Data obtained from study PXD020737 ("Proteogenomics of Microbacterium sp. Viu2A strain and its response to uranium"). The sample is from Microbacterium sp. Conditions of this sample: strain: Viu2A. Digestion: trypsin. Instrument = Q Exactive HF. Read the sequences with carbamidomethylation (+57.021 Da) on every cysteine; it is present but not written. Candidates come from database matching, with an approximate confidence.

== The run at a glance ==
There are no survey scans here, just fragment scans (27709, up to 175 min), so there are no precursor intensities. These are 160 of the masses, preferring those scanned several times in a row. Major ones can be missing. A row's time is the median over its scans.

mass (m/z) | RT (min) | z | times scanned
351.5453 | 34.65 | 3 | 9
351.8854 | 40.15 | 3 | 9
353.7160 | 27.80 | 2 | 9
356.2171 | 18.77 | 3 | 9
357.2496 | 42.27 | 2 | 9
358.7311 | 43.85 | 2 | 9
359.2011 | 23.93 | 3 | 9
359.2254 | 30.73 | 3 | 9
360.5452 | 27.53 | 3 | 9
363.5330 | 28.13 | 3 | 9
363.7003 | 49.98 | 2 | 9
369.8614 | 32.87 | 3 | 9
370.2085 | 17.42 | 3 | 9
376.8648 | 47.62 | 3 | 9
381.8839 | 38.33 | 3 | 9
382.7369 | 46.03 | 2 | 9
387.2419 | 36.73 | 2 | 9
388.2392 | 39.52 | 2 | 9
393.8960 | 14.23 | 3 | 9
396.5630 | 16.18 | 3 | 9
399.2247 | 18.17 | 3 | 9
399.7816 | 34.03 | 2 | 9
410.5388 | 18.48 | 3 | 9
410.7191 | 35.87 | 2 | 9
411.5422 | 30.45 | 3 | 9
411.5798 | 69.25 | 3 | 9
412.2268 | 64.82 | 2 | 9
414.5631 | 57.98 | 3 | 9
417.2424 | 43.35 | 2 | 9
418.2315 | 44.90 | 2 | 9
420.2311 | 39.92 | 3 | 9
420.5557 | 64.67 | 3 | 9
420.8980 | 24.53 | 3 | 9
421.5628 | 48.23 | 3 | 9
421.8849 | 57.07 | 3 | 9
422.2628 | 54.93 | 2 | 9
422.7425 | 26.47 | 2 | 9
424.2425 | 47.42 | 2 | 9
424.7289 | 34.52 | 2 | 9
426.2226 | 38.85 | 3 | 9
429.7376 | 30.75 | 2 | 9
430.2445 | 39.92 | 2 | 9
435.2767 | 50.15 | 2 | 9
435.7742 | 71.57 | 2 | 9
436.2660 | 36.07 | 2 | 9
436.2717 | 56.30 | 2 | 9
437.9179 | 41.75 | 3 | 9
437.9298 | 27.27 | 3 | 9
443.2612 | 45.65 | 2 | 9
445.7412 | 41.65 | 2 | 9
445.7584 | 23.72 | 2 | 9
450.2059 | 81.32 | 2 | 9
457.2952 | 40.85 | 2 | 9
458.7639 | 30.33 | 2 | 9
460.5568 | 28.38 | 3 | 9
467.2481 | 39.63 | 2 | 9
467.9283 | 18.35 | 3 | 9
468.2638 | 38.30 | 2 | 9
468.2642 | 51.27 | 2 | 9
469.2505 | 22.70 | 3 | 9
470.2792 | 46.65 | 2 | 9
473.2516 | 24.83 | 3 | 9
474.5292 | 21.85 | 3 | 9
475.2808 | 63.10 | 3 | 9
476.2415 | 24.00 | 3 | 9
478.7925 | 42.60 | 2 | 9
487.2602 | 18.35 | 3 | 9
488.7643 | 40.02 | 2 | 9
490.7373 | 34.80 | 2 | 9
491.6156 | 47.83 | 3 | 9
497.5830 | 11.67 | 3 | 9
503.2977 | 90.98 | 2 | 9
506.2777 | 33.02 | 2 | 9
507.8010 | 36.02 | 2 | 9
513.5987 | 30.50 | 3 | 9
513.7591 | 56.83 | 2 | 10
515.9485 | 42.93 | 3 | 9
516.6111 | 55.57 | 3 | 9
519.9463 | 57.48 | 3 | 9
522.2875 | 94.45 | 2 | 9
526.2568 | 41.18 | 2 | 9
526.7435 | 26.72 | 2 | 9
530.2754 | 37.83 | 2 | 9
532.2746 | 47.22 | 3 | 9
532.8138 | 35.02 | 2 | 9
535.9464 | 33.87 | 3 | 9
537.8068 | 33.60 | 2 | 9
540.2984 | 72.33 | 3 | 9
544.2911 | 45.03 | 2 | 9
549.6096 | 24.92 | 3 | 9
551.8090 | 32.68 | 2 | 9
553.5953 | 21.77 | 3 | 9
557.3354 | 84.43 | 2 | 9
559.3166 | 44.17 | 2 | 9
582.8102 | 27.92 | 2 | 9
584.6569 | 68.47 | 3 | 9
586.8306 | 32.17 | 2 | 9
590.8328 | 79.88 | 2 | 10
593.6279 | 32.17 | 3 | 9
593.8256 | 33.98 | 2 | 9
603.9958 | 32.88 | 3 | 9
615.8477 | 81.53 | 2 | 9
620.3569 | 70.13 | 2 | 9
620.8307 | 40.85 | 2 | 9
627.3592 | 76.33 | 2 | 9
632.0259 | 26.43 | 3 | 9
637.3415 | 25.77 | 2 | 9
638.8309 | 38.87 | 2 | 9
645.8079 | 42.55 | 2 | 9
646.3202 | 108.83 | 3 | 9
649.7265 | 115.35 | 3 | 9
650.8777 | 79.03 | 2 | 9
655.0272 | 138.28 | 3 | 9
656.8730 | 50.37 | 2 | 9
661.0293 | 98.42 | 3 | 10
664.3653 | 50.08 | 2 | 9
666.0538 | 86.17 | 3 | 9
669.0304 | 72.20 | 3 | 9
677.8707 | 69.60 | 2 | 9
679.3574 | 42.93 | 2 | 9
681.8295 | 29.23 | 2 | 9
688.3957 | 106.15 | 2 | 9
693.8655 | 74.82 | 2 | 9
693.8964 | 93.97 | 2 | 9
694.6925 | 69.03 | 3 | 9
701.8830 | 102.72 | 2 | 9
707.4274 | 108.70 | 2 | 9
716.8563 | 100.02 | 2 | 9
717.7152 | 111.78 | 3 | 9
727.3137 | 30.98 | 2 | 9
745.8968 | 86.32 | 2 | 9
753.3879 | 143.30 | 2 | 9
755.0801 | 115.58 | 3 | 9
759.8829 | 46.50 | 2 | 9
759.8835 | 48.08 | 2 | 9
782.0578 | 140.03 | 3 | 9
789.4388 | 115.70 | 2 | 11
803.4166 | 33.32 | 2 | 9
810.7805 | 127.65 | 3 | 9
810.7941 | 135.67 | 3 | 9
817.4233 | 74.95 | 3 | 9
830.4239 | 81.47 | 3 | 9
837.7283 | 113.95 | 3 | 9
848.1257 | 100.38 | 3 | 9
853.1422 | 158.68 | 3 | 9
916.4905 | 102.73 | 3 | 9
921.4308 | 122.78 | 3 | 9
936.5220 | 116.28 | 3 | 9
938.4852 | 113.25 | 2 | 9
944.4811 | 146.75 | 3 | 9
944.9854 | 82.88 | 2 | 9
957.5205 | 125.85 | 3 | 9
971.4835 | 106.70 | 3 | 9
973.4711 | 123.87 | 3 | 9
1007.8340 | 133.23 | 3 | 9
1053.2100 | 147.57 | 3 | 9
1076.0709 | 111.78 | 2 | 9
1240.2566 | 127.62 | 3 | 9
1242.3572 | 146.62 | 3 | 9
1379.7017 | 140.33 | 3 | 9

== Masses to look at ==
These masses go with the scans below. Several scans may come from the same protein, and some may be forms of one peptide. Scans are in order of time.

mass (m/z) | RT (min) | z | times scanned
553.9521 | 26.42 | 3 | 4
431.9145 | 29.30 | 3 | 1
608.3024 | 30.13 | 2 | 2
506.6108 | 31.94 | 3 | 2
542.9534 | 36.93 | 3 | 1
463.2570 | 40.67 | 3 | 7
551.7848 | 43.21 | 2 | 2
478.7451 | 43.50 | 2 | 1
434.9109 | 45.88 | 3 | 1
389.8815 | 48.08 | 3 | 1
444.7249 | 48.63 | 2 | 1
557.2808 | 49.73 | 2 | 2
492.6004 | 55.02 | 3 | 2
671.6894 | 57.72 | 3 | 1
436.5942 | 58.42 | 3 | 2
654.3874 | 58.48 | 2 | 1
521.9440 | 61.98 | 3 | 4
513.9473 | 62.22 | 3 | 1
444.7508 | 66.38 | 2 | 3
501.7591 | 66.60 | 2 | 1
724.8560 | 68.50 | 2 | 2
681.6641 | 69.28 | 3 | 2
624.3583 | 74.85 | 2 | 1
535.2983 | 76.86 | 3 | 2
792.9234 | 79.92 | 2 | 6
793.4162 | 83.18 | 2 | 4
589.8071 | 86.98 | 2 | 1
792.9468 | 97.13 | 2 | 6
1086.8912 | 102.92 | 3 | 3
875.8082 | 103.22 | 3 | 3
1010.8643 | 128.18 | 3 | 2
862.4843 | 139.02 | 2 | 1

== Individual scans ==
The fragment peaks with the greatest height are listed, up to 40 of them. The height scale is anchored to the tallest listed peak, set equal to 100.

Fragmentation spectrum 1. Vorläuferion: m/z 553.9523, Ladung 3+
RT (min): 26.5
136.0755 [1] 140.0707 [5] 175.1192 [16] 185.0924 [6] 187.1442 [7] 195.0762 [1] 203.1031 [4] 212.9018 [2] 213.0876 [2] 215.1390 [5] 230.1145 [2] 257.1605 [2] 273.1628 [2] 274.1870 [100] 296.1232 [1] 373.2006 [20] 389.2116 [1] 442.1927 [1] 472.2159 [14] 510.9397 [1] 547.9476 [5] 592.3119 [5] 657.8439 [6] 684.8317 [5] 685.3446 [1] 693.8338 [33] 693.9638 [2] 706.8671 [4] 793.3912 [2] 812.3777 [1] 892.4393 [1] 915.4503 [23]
Ions assigned:
274.1870 → y2
693.8338 → b12 2+
915.4503 → b8
373.2006 → y6 2+
175.1192 → y1
472.2159 → internal DAER
547.9476 → precursor-H2O 3+
592.3119 → y10-NH3 2+
684.8317 → b12-H2O 2+
706.8671 → y12-NH3 2+
203.1031 → a2
257.1605 → y2-NH3
213.0876 → b2-H2O
273.1628 → y4 2+
230.1145 → internal TQ
389.2116 → y3
442.1927 → b4-H2O
510.9397 → y13 3+
Interpretation: ETTQLRADAERDVR, high, 90%

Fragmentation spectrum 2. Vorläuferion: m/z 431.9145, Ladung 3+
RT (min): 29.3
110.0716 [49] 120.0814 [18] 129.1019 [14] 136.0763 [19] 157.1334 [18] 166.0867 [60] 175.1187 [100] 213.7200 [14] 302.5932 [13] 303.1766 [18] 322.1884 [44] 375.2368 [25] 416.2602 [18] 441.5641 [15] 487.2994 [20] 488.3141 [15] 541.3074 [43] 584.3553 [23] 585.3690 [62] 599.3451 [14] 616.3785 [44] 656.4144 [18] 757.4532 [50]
Ions assigned:
175.1187 → y1
585.3690 → y5
757.4532 → y7
110.0716 → Imm-H
656.4144 → y6
157.1334 → a2
488.3141 → y4
Interpretation: LAQSHTAPVTLR, high, 90%

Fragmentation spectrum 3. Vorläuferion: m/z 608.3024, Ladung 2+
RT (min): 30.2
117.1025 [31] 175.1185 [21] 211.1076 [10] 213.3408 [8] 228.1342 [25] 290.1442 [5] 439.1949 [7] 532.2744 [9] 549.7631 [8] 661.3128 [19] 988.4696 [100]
Ions assigned:
988.4696 → y9
228.1342 → b2
175.1185 → y1
661.3128 → y5
211.1076 → b2-NH3
532.2744 → y4
549.7631 → y10-H2O 2+
439.1949 → b5-NH3
290.1442 → y2
Interpretation: VQGGNVELEDR, very high, 99%

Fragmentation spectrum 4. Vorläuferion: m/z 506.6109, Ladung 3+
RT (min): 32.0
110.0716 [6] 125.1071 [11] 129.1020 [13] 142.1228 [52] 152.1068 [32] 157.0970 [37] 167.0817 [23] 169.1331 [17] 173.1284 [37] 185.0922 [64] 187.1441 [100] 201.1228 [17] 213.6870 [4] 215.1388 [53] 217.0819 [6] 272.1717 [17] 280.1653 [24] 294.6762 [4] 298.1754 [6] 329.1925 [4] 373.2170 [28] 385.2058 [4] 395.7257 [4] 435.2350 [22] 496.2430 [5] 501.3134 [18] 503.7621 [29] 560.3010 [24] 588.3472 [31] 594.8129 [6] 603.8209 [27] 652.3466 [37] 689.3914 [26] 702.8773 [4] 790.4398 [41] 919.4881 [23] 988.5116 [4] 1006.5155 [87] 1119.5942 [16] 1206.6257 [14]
Ions assigned:
187.1441 → a2
1006.5155 → y9
185.0922 → internal PS
215.1388 → b2
790.4398 → y7
652.3466 → y12 2+
157.0970 → internal PS-CO
173.1284 → internal SI-CO
588.3472 → y5
503.7621 → y9 2+
373.2170 → y3
603.8209 → y11 2+
689.3914 → y6
560.3010 → y10 2+
280.1653 → internal PSI-H2O
919.4881 → y8
167.0817 → internal PS-H2O
435.2350 → y12 3+
501.3134 → y4
201.1228 → internal SI
272.1717 → y2
1119.5942 → y10
1206.6257 → y11
217.0819 → internal SE
298.1754 → internal PSI
594.8129 → y11-H2O 2+
385.2058 → internal PSIS
988.5116 → y9-H2O
395.7257 → y7 2+
294.6762 → y5 2+
702.8773 → y13 2+
Interpretation: LTPSISETTSKTPR, very high, 99%

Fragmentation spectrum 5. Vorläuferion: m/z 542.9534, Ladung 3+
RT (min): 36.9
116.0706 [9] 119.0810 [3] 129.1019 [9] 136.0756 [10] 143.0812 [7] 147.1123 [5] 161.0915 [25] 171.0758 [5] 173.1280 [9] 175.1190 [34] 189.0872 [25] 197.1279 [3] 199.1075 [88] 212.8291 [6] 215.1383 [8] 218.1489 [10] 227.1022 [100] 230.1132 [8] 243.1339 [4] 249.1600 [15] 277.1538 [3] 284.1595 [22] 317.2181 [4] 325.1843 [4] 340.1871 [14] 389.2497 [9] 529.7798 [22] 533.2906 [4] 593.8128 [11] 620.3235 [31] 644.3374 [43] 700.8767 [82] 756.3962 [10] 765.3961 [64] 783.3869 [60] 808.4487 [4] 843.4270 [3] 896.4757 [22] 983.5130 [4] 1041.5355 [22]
Ions assigned:
227.1022 → b2
199.1075 → a2
700.8767 → y12 2+
765.3961 → y13 2+
644.3374 → y11 2+
175.1190 → y1
529.7798 → y9 2+
1041.5355 → y9-NH3
340.1871 → b3
593.8128 → y10 2+
756.3962 → y13-H2O 2+
389.2497 → y3
215.1383 → internal LT
230.1132 → internal TQ
243.1339 → internal EL
843.4270 → y7-NH3
197.1279 → internal LT-H2O
Interpretation: PELTQPTGREETLR, very high, 99%
Likely interfering peptide: TSIYSTDVAK (2+), giving y1 147.1123, b2 189.0872, y2 218.1489, y3 317.2181, y5 533.2906, y6 620.3235, y7 783.3869, y8 896.4757

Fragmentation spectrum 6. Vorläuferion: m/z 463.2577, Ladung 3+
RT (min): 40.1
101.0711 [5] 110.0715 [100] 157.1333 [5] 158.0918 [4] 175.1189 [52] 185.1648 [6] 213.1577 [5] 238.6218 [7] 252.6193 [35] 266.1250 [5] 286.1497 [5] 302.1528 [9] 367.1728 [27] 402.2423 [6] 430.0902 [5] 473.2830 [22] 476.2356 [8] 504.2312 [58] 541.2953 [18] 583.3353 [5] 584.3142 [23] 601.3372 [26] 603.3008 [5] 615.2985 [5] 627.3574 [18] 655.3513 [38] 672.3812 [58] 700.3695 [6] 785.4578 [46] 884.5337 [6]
Ions assigned:
110.0715 → Imm-H
672.3812 → y6
504.2312 → b5
175.1189 → y1
785.4578 → y7
655.3513 → y6-NH3
252.6193 → b5 2+
367.1728 → b4
601.3372 → y5
584.3142 → y5-NH3
473.2830 → y4
302.1528 → b6 2+
476.2356 → a5
884.5337 → y8
185.1648 → internal VL-CO
402.2423 → y3
101.0711 → Imm-Q
603.3008 → b6
286.1497 → y2-NH3
213.1577 → internal VL
158.0918 → y1-NH3
Interpretation: HSAAHVLAQAVQR, very high, 99%

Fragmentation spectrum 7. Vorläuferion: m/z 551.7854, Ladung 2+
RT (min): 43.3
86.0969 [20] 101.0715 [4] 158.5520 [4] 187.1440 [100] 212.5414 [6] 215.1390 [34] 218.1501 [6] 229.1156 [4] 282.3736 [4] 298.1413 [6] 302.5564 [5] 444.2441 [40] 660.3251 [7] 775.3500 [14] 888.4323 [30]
Ions assigned:
187.1440 → a2
444.2441 → y4
215.1390 → b2
888.4323 → y8
86.0969 → Imm-L/I
775.3500 → y7
660.3251 → y6
218.1501 → y2
298.1413 → internal PEA
Interpretation: TLIDTDPEAK, very high, 99%

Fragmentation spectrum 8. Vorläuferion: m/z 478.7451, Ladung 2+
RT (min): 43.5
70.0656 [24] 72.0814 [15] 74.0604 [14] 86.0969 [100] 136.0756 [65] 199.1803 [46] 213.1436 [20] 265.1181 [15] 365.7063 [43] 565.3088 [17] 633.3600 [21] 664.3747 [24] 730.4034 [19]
Ions assigned:
136.0756 → Imm-Y
664.3747 → y6
565.3088 → y5
265.1181 → a2
72.0814 → Imm-V
Interpretation: YEVGAVYR, high, 90%

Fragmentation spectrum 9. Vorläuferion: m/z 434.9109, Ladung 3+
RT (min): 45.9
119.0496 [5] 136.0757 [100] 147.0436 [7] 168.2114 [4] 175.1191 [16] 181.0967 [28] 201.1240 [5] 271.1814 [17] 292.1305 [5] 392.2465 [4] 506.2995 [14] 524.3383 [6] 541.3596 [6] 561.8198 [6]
Ions assigned:
136.0757 → Imm-Y
271.1814 → y4 2+
175.1191 → y1
506.2995 → y8 2+
561.8198 → y9-NH3 2+
541.3596 → y4
524.3383 → y4-NH3
292.1305 → b2
392.2465 → y6 2+
Interpretation: YQEVIEPLRR, high, 90%

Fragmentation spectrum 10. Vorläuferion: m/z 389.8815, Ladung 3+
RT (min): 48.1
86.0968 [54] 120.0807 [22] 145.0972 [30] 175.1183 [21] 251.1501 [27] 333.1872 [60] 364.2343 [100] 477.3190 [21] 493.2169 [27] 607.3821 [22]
Ions assigned:
364.2343 → b3
333.1872 → y3
86.0968 → Imm-L/I
251.1501 → b2
493.2169 → y4
175.1183 → y1
477.3190 → b4
Interpretation: LHLLPTCGTR, very high, 99%

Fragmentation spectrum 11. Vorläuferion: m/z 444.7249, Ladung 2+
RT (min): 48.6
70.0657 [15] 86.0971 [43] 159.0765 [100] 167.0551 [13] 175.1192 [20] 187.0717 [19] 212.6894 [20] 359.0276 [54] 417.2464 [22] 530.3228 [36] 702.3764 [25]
Ions assigned:
159.0765 → a2
86.0971 → Imm-L/I
702.3764 → y6
417.2464 → y3
175.1192 → y1
187.0717 → b2
Interpretation: DAGDLLER, very high, 98%

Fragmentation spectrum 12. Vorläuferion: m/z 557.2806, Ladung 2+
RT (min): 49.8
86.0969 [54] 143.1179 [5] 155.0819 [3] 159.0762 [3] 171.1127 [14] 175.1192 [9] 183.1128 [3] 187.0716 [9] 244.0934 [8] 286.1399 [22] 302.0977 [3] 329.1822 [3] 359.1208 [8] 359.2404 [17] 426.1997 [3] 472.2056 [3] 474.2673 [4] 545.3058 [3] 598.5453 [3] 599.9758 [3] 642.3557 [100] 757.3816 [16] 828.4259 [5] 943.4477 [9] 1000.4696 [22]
Ions assigned:
642.3557 → y6
86.0969 → Imm-L/I
1000.4696 → y10
286.1399 → b3
359.2404 → y3
757.3816 → y7
171.1127 → b2
943.4477 → y9
187.0716 → internal DA
175.1192 → y1
359.1208 → internal GDAD
244.0934 → internal GDA
828.4259 → y8
143.1179 → a2
474.2673 → y4
472.2056 → b5
302.0977 → internal DAD
545.3058 → y5
159.0762 → internal DA-CO
Interpretation: LGDADPADLAR, very high, 99%

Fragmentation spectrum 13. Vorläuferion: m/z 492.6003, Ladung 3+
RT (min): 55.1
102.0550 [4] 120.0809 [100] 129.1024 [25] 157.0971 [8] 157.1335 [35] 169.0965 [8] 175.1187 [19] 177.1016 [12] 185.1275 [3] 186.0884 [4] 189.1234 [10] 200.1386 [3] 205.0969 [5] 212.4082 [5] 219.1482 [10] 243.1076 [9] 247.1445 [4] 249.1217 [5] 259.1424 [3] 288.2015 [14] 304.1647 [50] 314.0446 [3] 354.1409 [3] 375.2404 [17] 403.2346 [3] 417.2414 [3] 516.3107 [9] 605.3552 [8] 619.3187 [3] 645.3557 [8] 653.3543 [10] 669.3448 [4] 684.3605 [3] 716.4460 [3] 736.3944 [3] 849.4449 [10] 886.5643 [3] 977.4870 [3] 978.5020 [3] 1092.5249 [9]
Ions assigned:
120.0809 → Imm-F
157.1335 → a2
175.1187 → y1
288.2015 → y2
177.1016 → internal GF-CO
849.4449 → y7
516.3107 → y4
1092.5249 → y9
645.3557 → y5
205.0969 → internal GF
102.0550 → Imm-E
417.2414 → y3
185.1275 → b2
200.1386 → internal AK
684.3605 → b7
977.4870 → y8
Interpretation: AIAKDQGFEVEIR, very high, 99%

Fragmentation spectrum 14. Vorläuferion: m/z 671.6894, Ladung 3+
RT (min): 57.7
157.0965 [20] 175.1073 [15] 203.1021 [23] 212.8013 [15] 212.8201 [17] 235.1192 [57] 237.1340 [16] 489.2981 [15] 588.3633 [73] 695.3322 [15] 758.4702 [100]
Ions assigned:
758.4702 → y6
588.3633 → y4
203.1021 → b2
157.0965 → internal GV
175.1073 → a2
489.2981 → y3
Interpretation: TTSNAHTLTGDGVGIVWRK, low, 60%

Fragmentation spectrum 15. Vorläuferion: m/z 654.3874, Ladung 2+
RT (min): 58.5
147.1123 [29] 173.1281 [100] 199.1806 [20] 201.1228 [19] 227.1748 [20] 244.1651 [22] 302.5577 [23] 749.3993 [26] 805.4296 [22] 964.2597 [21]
Ions assigned:
147.1123 → y1
749.3993 → b7
227.1748 → b2
199.1806 → a2
Interpretation: LLAAHQDLLSVK, high, 90%

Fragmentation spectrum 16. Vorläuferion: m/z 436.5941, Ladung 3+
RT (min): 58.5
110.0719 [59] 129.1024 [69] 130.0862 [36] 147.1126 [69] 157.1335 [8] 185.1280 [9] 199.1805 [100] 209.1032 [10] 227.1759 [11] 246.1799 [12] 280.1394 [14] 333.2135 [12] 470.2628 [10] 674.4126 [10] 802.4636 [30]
Ions assigned:
199.1805 → a2
147.1126 → y1
129.1024 → y1-H2O
110.0719 → Imm-H
130.0862 → y1-NH3
802.4636 → y7
280.1394 → internal AAH
333.2135 → y3
246.1799 → y2
227.1759 → b2
470.2628 → y8 2+
209.1032 → internal AH
674.4126 → y6
185.1280 → internal LA
157.1335 → internal LA-CO
Interpretation: LLAAHQDLLSVK, very high, 99%

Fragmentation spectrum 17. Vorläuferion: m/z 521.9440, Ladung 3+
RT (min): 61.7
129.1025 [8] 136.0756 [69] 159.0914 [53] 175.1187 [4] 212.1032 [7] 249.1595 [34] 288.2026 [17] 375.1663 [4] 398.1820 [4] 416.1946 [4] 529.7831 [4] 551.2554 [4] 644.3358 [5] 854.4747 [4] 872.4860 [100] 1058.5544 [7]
Ions assigned:
872.4860 → y7
136.0756 → Imm-Y
159.0914 → Imm-W
249.1595 → a2
288.2026 → y2
1058.5544 → y8
644.3358 → y11 2+
529.7831 → y8 2+
854.4747 → y7-H2O
416.1946 → internal GTAW
175.1187 → y1
Interpretation: IYGTAWPTKEELR, high, 90%

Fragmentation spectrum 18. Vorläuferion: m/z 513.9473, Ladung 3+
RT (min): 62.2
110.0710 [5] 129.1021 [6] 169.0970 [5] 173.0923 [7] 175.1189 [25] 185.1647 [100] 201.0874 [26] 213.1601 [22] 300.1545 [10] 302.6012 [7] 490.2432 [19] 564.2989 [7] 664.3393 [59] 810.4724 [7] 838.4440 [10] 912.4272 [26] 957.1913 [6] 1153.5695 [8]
Ions assigned:
185.1647 → a2
664.3393 → y11 2+
912.4272 → y7-NH3
201.0874 → internal AE
175.1189 → y1
213.1601 → b2
490.2432 → y3
300.1545 → internal AEV
564.2989 → y9 2+
173.0923 → internal AE-CO
169.0970 → internal PA
Interpretation: VIAEVVPARDWER, high, 90%

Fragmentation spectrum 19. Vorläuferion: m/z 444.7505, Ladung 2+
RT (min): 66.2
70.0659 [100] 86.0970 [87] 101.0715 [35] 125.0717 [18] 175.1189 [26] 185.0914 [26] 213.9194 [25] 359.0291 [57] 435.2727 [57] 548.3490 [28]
Ions assigned:
70.0659 → Imm-P
86.0970 → Imm-L/I
435.2727 → y3
101.0715 → Imm-Q
548.3490 → y4
175.1189 → y1
185.0914 → a2
Interpretation: DPQIFLR, high, 95%

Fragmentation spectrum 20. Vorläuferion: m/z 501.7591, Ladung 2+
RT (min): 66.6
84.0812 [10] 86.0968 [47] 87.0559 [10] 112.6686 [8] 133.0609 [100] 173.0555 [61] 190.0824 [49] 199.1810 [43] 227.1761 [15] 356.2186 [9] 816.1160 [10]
Ions assigned:
133.0609 → y1
173.0555 → y2-NH3
190.0824 → y2
86.0968 → Imm-L/I
199.1810 → a2
227.1761 → b2
87.0559 → Imm-N
356.2186 → b3
Interpretation: LIELDSAAGN, high, 90%

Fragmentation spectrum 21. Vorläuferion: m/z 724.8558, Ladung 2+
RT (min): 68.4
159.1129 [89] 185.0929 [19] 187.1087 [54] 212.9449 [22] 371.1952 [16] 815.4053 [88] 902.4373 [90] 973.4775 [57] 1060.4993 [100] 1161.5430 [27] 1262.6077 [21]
Ions assigned:
1060.4993 → y9
902.4373 → y7
159.1129 → a2
815.4053 → y6
973.4775 → y8
187.1087 → b2
1161.5430 → y10
1262.6077 → y11
185.0929 → internal SP
371.1952 → b4-H2O
Interpretation: SVTTSASPDELWR, very high, 99%

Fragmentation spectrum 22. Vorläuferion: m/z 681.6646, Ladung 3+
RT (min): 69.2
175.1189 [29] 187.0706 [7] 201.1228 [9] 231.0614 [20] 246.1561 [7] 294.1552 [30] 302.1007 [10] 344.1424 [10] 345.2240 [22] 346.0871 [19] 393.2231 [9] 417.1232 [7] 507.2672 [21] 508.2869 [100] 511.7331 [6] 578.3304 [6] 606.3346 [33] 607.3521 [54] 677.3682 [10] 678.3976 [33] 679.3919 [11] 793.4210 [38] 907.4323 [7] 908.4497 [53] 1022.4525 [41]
Ions assigned:
508.2869 → y4
607.3521 → y5
908.4497 → y8
1022.4525 → b10
793.4210 → y7
678.3976 → y6
606.3346 → b6
294.1552 → b3
175.1189 → y1
345.2240 → y3
507.2672 → b5
231.0614 → internal DD
346.0871 → internal DDD
677.3682 → b7
302.1007 → internal ADD
344.1424 → internal DDL
393.2231 → b4
907.4323 → b9
246.1561 → y2
417.1232 → internal ADDD
187.0706 → internal AD
511.7331 → b10 2+
Interpretation: VGHVNVADDDLDDAVYVAR, very high, 99%

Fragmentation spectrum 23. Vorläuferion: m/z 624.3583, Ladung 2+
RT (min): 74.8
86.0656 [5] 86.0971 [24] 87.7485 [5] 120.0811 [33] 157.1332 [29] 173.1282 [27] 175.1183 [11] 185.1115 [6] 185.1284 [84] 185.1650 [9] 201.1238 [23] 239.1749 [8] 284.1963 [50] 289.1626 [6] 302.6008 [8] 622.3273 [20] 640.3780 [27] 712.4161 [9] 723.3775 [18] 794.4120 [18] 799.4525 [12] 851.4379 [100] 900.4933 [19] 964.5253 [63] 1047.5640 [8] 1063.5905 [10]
Ions assigned:
851.4379 → y9
185.1284 → b2
964.5253 → y10
284.1963 → b3
157.1332 → a2
86.0971 → Imm-L/I
622.3273 → y6
794.4120 → y8
723.3775 → y7
175.1183 → y1
1063.5905 → y11
289.1626 → y3
Interpretation: ALVLGATGYIGGR, high, 85% / ALVLGATGYLGGR, very low, 10%

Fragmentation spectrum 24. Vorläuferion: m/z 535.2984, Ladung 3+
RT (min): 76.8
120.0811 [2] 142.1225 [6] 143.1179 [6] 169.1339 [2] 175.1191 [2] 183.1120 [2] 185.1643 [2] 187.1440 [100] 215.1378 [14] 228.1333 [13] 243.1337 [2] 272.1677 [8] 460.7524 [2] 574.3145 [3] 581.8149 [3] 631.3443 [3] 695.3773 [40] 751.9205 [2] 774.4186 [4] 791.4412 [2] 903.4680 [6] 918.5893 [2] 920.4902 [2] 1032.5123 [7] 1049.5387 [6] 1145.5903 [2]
Ions assigned:
187.1440 → a2
695.3773 → y12 2+
215.1378 → b2
228.1333 → internal GAV
272.1677 → y2
1032.5123 → y8-NH3
903.4680 → y7-NH3
1049.5387 → y8
774.4186 → y6-NH3
581.8149 → y9 2+
631.3443 → y10 2+
574.3145 → y4-NH3
1145.5903 → y9-NH3
175.1191 → y1
243.1337 → internal LE
791.4412 → y6
920.4902 → y7
460.7524 → y7 2+
751.9205 → y13 2+
Interpretation: TIGAVLEETVYRPR, very high, 99%

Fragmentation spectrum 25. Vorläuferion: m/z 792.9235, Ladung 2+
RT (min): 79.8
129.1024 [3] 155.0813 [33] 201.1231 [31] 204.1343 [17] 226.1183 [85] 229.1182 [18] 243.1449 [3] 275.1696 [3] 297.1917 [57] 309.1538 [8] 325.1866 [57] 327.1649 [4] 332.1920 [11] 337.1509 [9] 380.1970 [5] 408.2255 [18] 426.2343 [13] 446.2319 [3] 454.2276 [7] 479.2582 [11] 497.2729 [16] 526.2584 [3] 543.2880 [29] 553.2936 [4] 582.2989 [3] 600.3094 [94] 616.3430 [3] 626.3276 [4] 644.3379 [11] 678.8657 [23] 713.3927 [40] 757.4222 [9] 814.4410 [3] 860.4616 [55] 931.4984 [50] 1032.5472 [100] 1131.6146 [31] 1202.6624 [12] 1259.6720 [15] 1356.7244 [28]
Ions assigned:
1032.5472 → y11
600.3094 → y7
226.1183 → internal PGA
325.1866 → internal PGAV
860.4616 → y9
931.4984 → y10
713.3927 → y8
155.0813 → internal PG
201.1231 → a2
1131.6146 → y12
543.2880 → y6
1356.7244 → y15
678.8657 → y15 2+
229.1182 → b2
204.1343 → y2
497.2729 → internal PGAVTA
1259.6720 → y14
426.2343 → a5
332.1920 → y4
454.2276 → b5
553.2936 → b6
275.1696 → y3
129.1024 → y1-H2O
526.2584 → y6-NH3
446.2319 → y5
Interpretation: VEPGAVTAFLGPNGAGK, very high, 99%

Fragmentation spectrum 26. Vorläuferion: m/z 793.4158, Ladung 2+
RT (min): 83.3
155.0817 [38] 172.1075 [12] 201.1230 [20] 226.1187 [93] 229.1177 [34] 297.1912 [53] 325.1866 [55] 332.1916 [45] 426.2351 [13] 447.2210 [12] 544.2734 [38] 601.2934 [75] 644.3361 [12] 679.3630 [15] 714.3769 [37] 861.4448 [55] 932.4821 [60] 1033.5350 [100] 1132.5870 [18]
Against scan 25, the neutral mass is about 0.98 Da heavier. The peaks in common include scan 25's b2 and y4. Shifted by that mass: scan 25's y5 to 447.2210, y6 to 544.2734, y7 to 601.2934, y8 to 714.3769, y9 to 861.4448.
Ions assigned:
1033.5350 → y11
226.1187 → internal PGA
601.2934 → y7
932.4821 → y10
325.1866 → internal PGAV
861.4448 → y9
332.1916 → y4
155.0817 → internal PG
544.2734 → y6
714.3769 → y8
229.1177 → b2
201.1230 → a2
1132.5870 → y12
679.3630 → y15 2+
426.2351 → internal PGAVT
447.2210 → y5
Interpretation: VEPGAVTAFLGPN[Deamidated]GAGK, very high, 98%

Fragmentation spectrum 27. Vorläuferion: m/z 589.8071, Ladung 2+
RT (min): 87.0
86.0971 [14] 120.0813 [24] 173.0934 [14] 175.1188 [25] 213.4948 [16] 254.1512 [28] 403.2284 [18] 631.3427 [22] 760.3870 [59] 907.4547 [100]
Ions assigned:
907.4547 → y7
760.3870 → y6
254.1512 → b3-H2O
175.1188 → y1
120.0813 → Imm-F
631.3427 → y5
403.2284 → y3
173.0934 → b2
86.0971 → Imm-L/I
Interpretation: ATVFELDLDR, very high, 99%

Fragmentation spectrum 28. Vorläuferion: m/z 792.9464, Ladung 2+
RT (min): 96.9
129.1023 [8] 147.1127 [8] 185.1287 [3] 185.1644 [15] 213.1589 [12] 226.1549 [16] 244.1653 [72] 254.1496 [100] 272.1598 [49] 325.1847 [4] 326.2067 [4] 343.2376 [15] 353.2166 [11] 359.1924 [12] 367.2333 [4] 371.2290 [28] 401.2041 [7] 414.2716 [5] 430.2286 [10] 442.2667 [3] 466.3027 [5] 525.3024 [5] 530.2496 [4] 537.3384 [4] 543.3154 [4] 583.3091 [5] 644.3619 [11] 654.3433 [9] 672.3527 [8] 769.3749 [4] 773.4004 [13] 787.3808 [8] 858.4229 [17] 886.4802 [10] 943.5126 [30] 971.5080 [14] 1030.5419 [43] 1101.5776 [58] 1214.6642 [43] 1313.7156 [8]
Ions assigned:
254.1496 → b3-H2O
244.1653 → y2
1101.5776 → y11
272.1598 → b3
1030.5419 → y10
1214.6642 → y12
943.5126 → y9
371.2290 → b4
226.1549 → y2-H2O
185.1644 → internal LV-CO
773.4004 → y7
213.1589 → internal LV
359.1924 → y3
644.3619 → y6
353.2166 → b4-H2O
430.2286 → y4
886.4802 → y8
129.1023 → y1-H2O
147.1127 → y1
401.2041 → internal GIET
525.3024 → y5-H2O
466.3027 → b5-H2O
543.3154 → y5
537.3384 → b6-H2O
185.1287 → internal LA
Interpretation: GTLVLASGIETLADPK, very high, 99%

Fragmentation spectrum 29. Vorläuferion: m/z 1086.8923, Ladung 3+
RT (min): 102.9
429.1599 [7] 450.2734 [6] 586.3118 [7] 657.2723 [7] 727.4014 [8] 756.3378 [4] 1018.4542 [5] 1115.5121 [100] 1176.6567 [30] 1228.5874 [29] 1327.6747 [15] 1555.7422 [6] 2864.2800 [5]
Ions assigned:
1115.5121 → y9
1176.6567 → b12
1228.5874 → y10
1327.6747 → y11
727.4014 → b7
657.2723 → internal PTDDVE
586.3118 → y4
429.1599 → internal PTDD
450.2734 → internal PPAAI
1018.4542 → y8
Interpretation: TKLPDTAPPAAIPTDDVEVVLPESTDQWPR, low, 60%

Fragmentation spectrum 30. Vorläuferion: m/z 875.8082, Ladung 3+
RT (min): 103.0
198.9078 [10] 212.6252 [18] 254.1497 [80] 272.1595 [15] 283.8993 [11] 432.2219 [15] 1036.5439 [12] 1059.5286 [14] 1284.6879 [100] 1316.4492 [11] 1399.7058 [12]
Relative to scan 28, the neutral mass is about 1040.52 Da heavier. The peaks in common include scan 28's b3. Moved by the same mass: that scan's y2 to 1284.6879 (y13 here), y3 to 1399.7058 (y14 here).
Ions assigned:
1284.6879 → y13
254.1497 → b3-H2O
272.1595 → b3
432.2219 → y4
1059.5286 → y11
1399.7058 → y14
Interpretation: GTLVLASGIETLADPKGGSVIVDAADR, low, 60%

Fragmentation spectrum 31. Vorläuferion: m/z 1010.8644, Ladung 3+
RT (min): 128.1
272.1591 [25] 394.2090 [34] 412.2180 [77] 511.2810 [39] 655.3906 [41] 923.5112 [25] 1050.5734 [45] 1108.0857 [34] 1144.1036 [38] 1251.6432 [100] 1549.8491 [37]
Ions assigned:
1251.6432 → y24 2+
412.2180 → b5-H2O
1050.5734 → y20 2+
655.3906 → y7
511.2810 → b6-H2O
1108.0857 → y21 2+
272.1591 → b3
Interpretation: SLAGTVSEADAALDLDLLSTRFEGPALAAR, low, 60%

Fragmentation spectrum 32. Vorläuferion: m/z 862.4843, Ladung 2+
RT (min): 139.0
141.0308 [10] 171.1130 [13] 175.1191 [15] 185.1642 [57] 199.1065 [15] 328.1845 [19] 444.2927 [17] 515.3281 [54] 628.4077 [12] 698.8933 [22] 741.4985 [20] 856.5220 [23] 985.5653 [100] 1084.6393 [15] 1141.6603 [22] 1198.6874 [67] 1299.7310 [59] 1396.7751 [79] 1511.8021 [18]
Ions assigned:
985.5653 → y9
1396.7751 → y14
1198.6874 → y12
1299.7310 → y13
185.1642 → a2
515.3281 → y5
856.5220 → y8
698.8933 → y14 2+
1141.6603 → y11
741.4985 → y7
328.1845 → b3
1511.8021 → y15
444.2927 → y4
1084.6393 → y10
199.1065 → internal PT
175.1191 → y1
171.1130 → internal PT-CO
628.4077 → y6
Interpretation: LVDPTGGVEDLIAGVLR, very high, 99%

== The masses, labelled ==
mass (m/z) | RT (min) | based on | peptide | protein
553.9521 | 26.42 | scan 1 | ETTQLRADAERDVR | Cell division initiation protein (A0A4Y4B7L8)
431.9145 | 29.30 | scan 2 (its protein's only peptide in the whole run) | LAQSHTAPVTLR | HPr family phosphocarrier protein (A0ACD4B9R1) (rests on one peptide)
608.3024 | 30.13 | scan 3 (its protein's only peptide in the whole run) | VQGGNVELEDR | DUF3097 domain-containing protein (A0AAD3X494) (rests on one peptide)
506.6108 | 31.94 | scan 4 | LTPSISETTSKTPR | sdhC
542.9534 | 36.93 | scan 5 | PELTQPTGREETLR | SDR family oxidoreductase (A0AAD3X0M5)
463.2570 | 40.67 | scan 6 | HSAAHVLAQAVQR | thrS
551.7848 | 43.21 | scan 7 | TLIDTDPEAK | DNA polymerase III subunit alpha (A0A4Y4B7F9)
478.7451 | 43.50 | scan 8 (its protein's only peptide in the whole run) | YEVGAVYR | ferredoxin--NADP(+) reductase (A0AAD3X0C1) (rests on one peptide)
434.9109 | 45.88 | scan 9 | YQEVIEPLRR | UPF0182 protein F6W70_05645 (A0AAD3ZZE3)
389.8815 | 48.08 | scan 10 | LHLLPTCGTR | HAD-IIB family hydrolase (A0ACD4B4F2)
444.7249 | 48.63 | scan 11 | DAGDLLER | CCA tRNA nucleotidyltransferase (A0AAD3WZQ4)
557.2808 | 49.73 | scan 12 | LGDADPADLAR | HAD-IIB family hydrolase (A0ACD4B4F2)
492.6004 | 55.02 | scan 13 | AIAKDQGFEVEIR | ABC transporter permease subunit (A0AAD3X0I1)
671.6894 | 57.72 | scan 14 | TTSNAHTLTGDGVGIVWRK (uncertain) | sdhA, if the peptide is right
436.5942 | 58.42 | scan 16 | LLAAHQDLLSVK | Glycosyl transferase (A0AAD4A058)
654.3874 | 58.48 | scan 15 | LLAAHQDLLSVK | Glycosyl transferase (A0AAD4A058)
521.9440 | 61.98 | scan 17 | IYGTAWPTKEELR | thrS
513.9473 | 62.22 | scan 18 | VIAEVVPARDWER | L-threonine 3-dehydrogenase (A0AAD3X5K5)
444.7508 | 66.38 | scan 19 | DPQIFLR | Fumarylacetoacetate hydrolase family protein (A0AAJ5V8H9)
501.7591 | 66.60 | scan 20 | LIELDSAAGN | UPF0182 protein F6W70_05645 (A0AAD3ZZE3)
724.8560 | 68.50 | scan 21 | SVTTSASPDELWR | SDR family oxidoreductase (A0AAD3X0M5)
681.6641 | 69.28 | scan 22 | VGHVNVADDDLDDAVYVAR | purK
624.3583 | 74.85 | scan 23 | ALVLGATGYIGGR | SDR family oxidoreductase (A0AAD3X0M5)
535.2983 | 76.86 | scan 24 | TIGAVLEETVYRPR | ATP-binding cassette domain-containing protein (A0AAJ6AMQ3)
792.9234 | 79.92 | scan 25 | VEPGAVTAFLGPNGAGK | ATP-binding cassette domain-containing protein (A0AAJ6AMQ3)
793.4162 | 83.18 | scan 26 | VEPGAVTAFLGPN[Deamidated]GAGK | ATP-binding cassette domain-containing protein (A0AAJ6AMQ3)
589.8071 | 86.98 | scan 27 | ATVFELDLDR | pheT
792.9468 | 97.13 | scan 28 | GTLVLASGIETLADPK | ATP-binding cassette domain-containing protein (A0AAJ6AMQ3)
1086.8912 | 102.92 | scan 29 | TKLPDTAPPAAIPTDDVEVVLPESTDQWPR (uncertain) | a variant or close relative of Glycosyl transferase (A0AAD4A058), if the peptide is right
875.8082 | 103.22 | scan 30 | GTLVLASGIETLADPKGGSVIVDAADR (uncertain) | ATP-binding cassette domain-containing protein (A0AAJ6AMQ3), if the peptide is right
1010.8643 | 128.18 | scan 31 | SLAGTVSEADAALDLDLLSTRFEGPALAAR (uncertain) | Glycosyl transferase (A0AAD4A058), if the peptide is right
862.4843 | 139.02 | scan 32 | LVDPTGGVEDLIAGVLR | CCA tRNA nucleotidyltransferase (A0AAD3WZQ4)

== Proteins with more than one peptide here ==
- Scans 5, 21 and 23: 3 peptides of SDR family oxidoreductase (F6W70_10895, A0AAD3X0M5, Microbacterium maritypicum). These scans cover residues 2-15, 27-39 and 364-376 of its 514 residues.
- Scans 6 and 17: 2 peptides of Threonine--tRNA ligase (thrS, A0AAD3X8C7, Microbacterium maritypicum). These scans cover residues 57-69 and 218-230 of its 662 residues.
- Scans 9 and 20: 2 peptides of UPF0182 protein F6W70_05645 (F6W70_05645, A0AAD3ZZE3, Microbacterium maritypicum). These scans cover residues 102-111 and 961-970 of its 970 residues.
- Scans 10 and 12: 2 peptides of HAD-IIB family hydrolase (NMQ05_13930, A0ACD4B4F2, Microbacterium maritypicum). These scans cover residues 58-78 of its 251 residues.
- Scans 11 and 32: 2 peptides of CCA tRNA nucleotidyltransferase (F6W70_17030, A0AAD3WZQ4, Microbacterium maritypicum). These scans cover residues 142-158 and 370-377 of its 475 residues.
- Scans 24, 25, 26 and 28: 3 peptides of ATP-binding cassette domain-containing protein (PWF71_15430, A0AAJ6AMQ3, Microbacterium maritypicum). These scans cover residues 29-45, 79-92 and 208-223 of its 666 residues. Scan 30 may belong here too.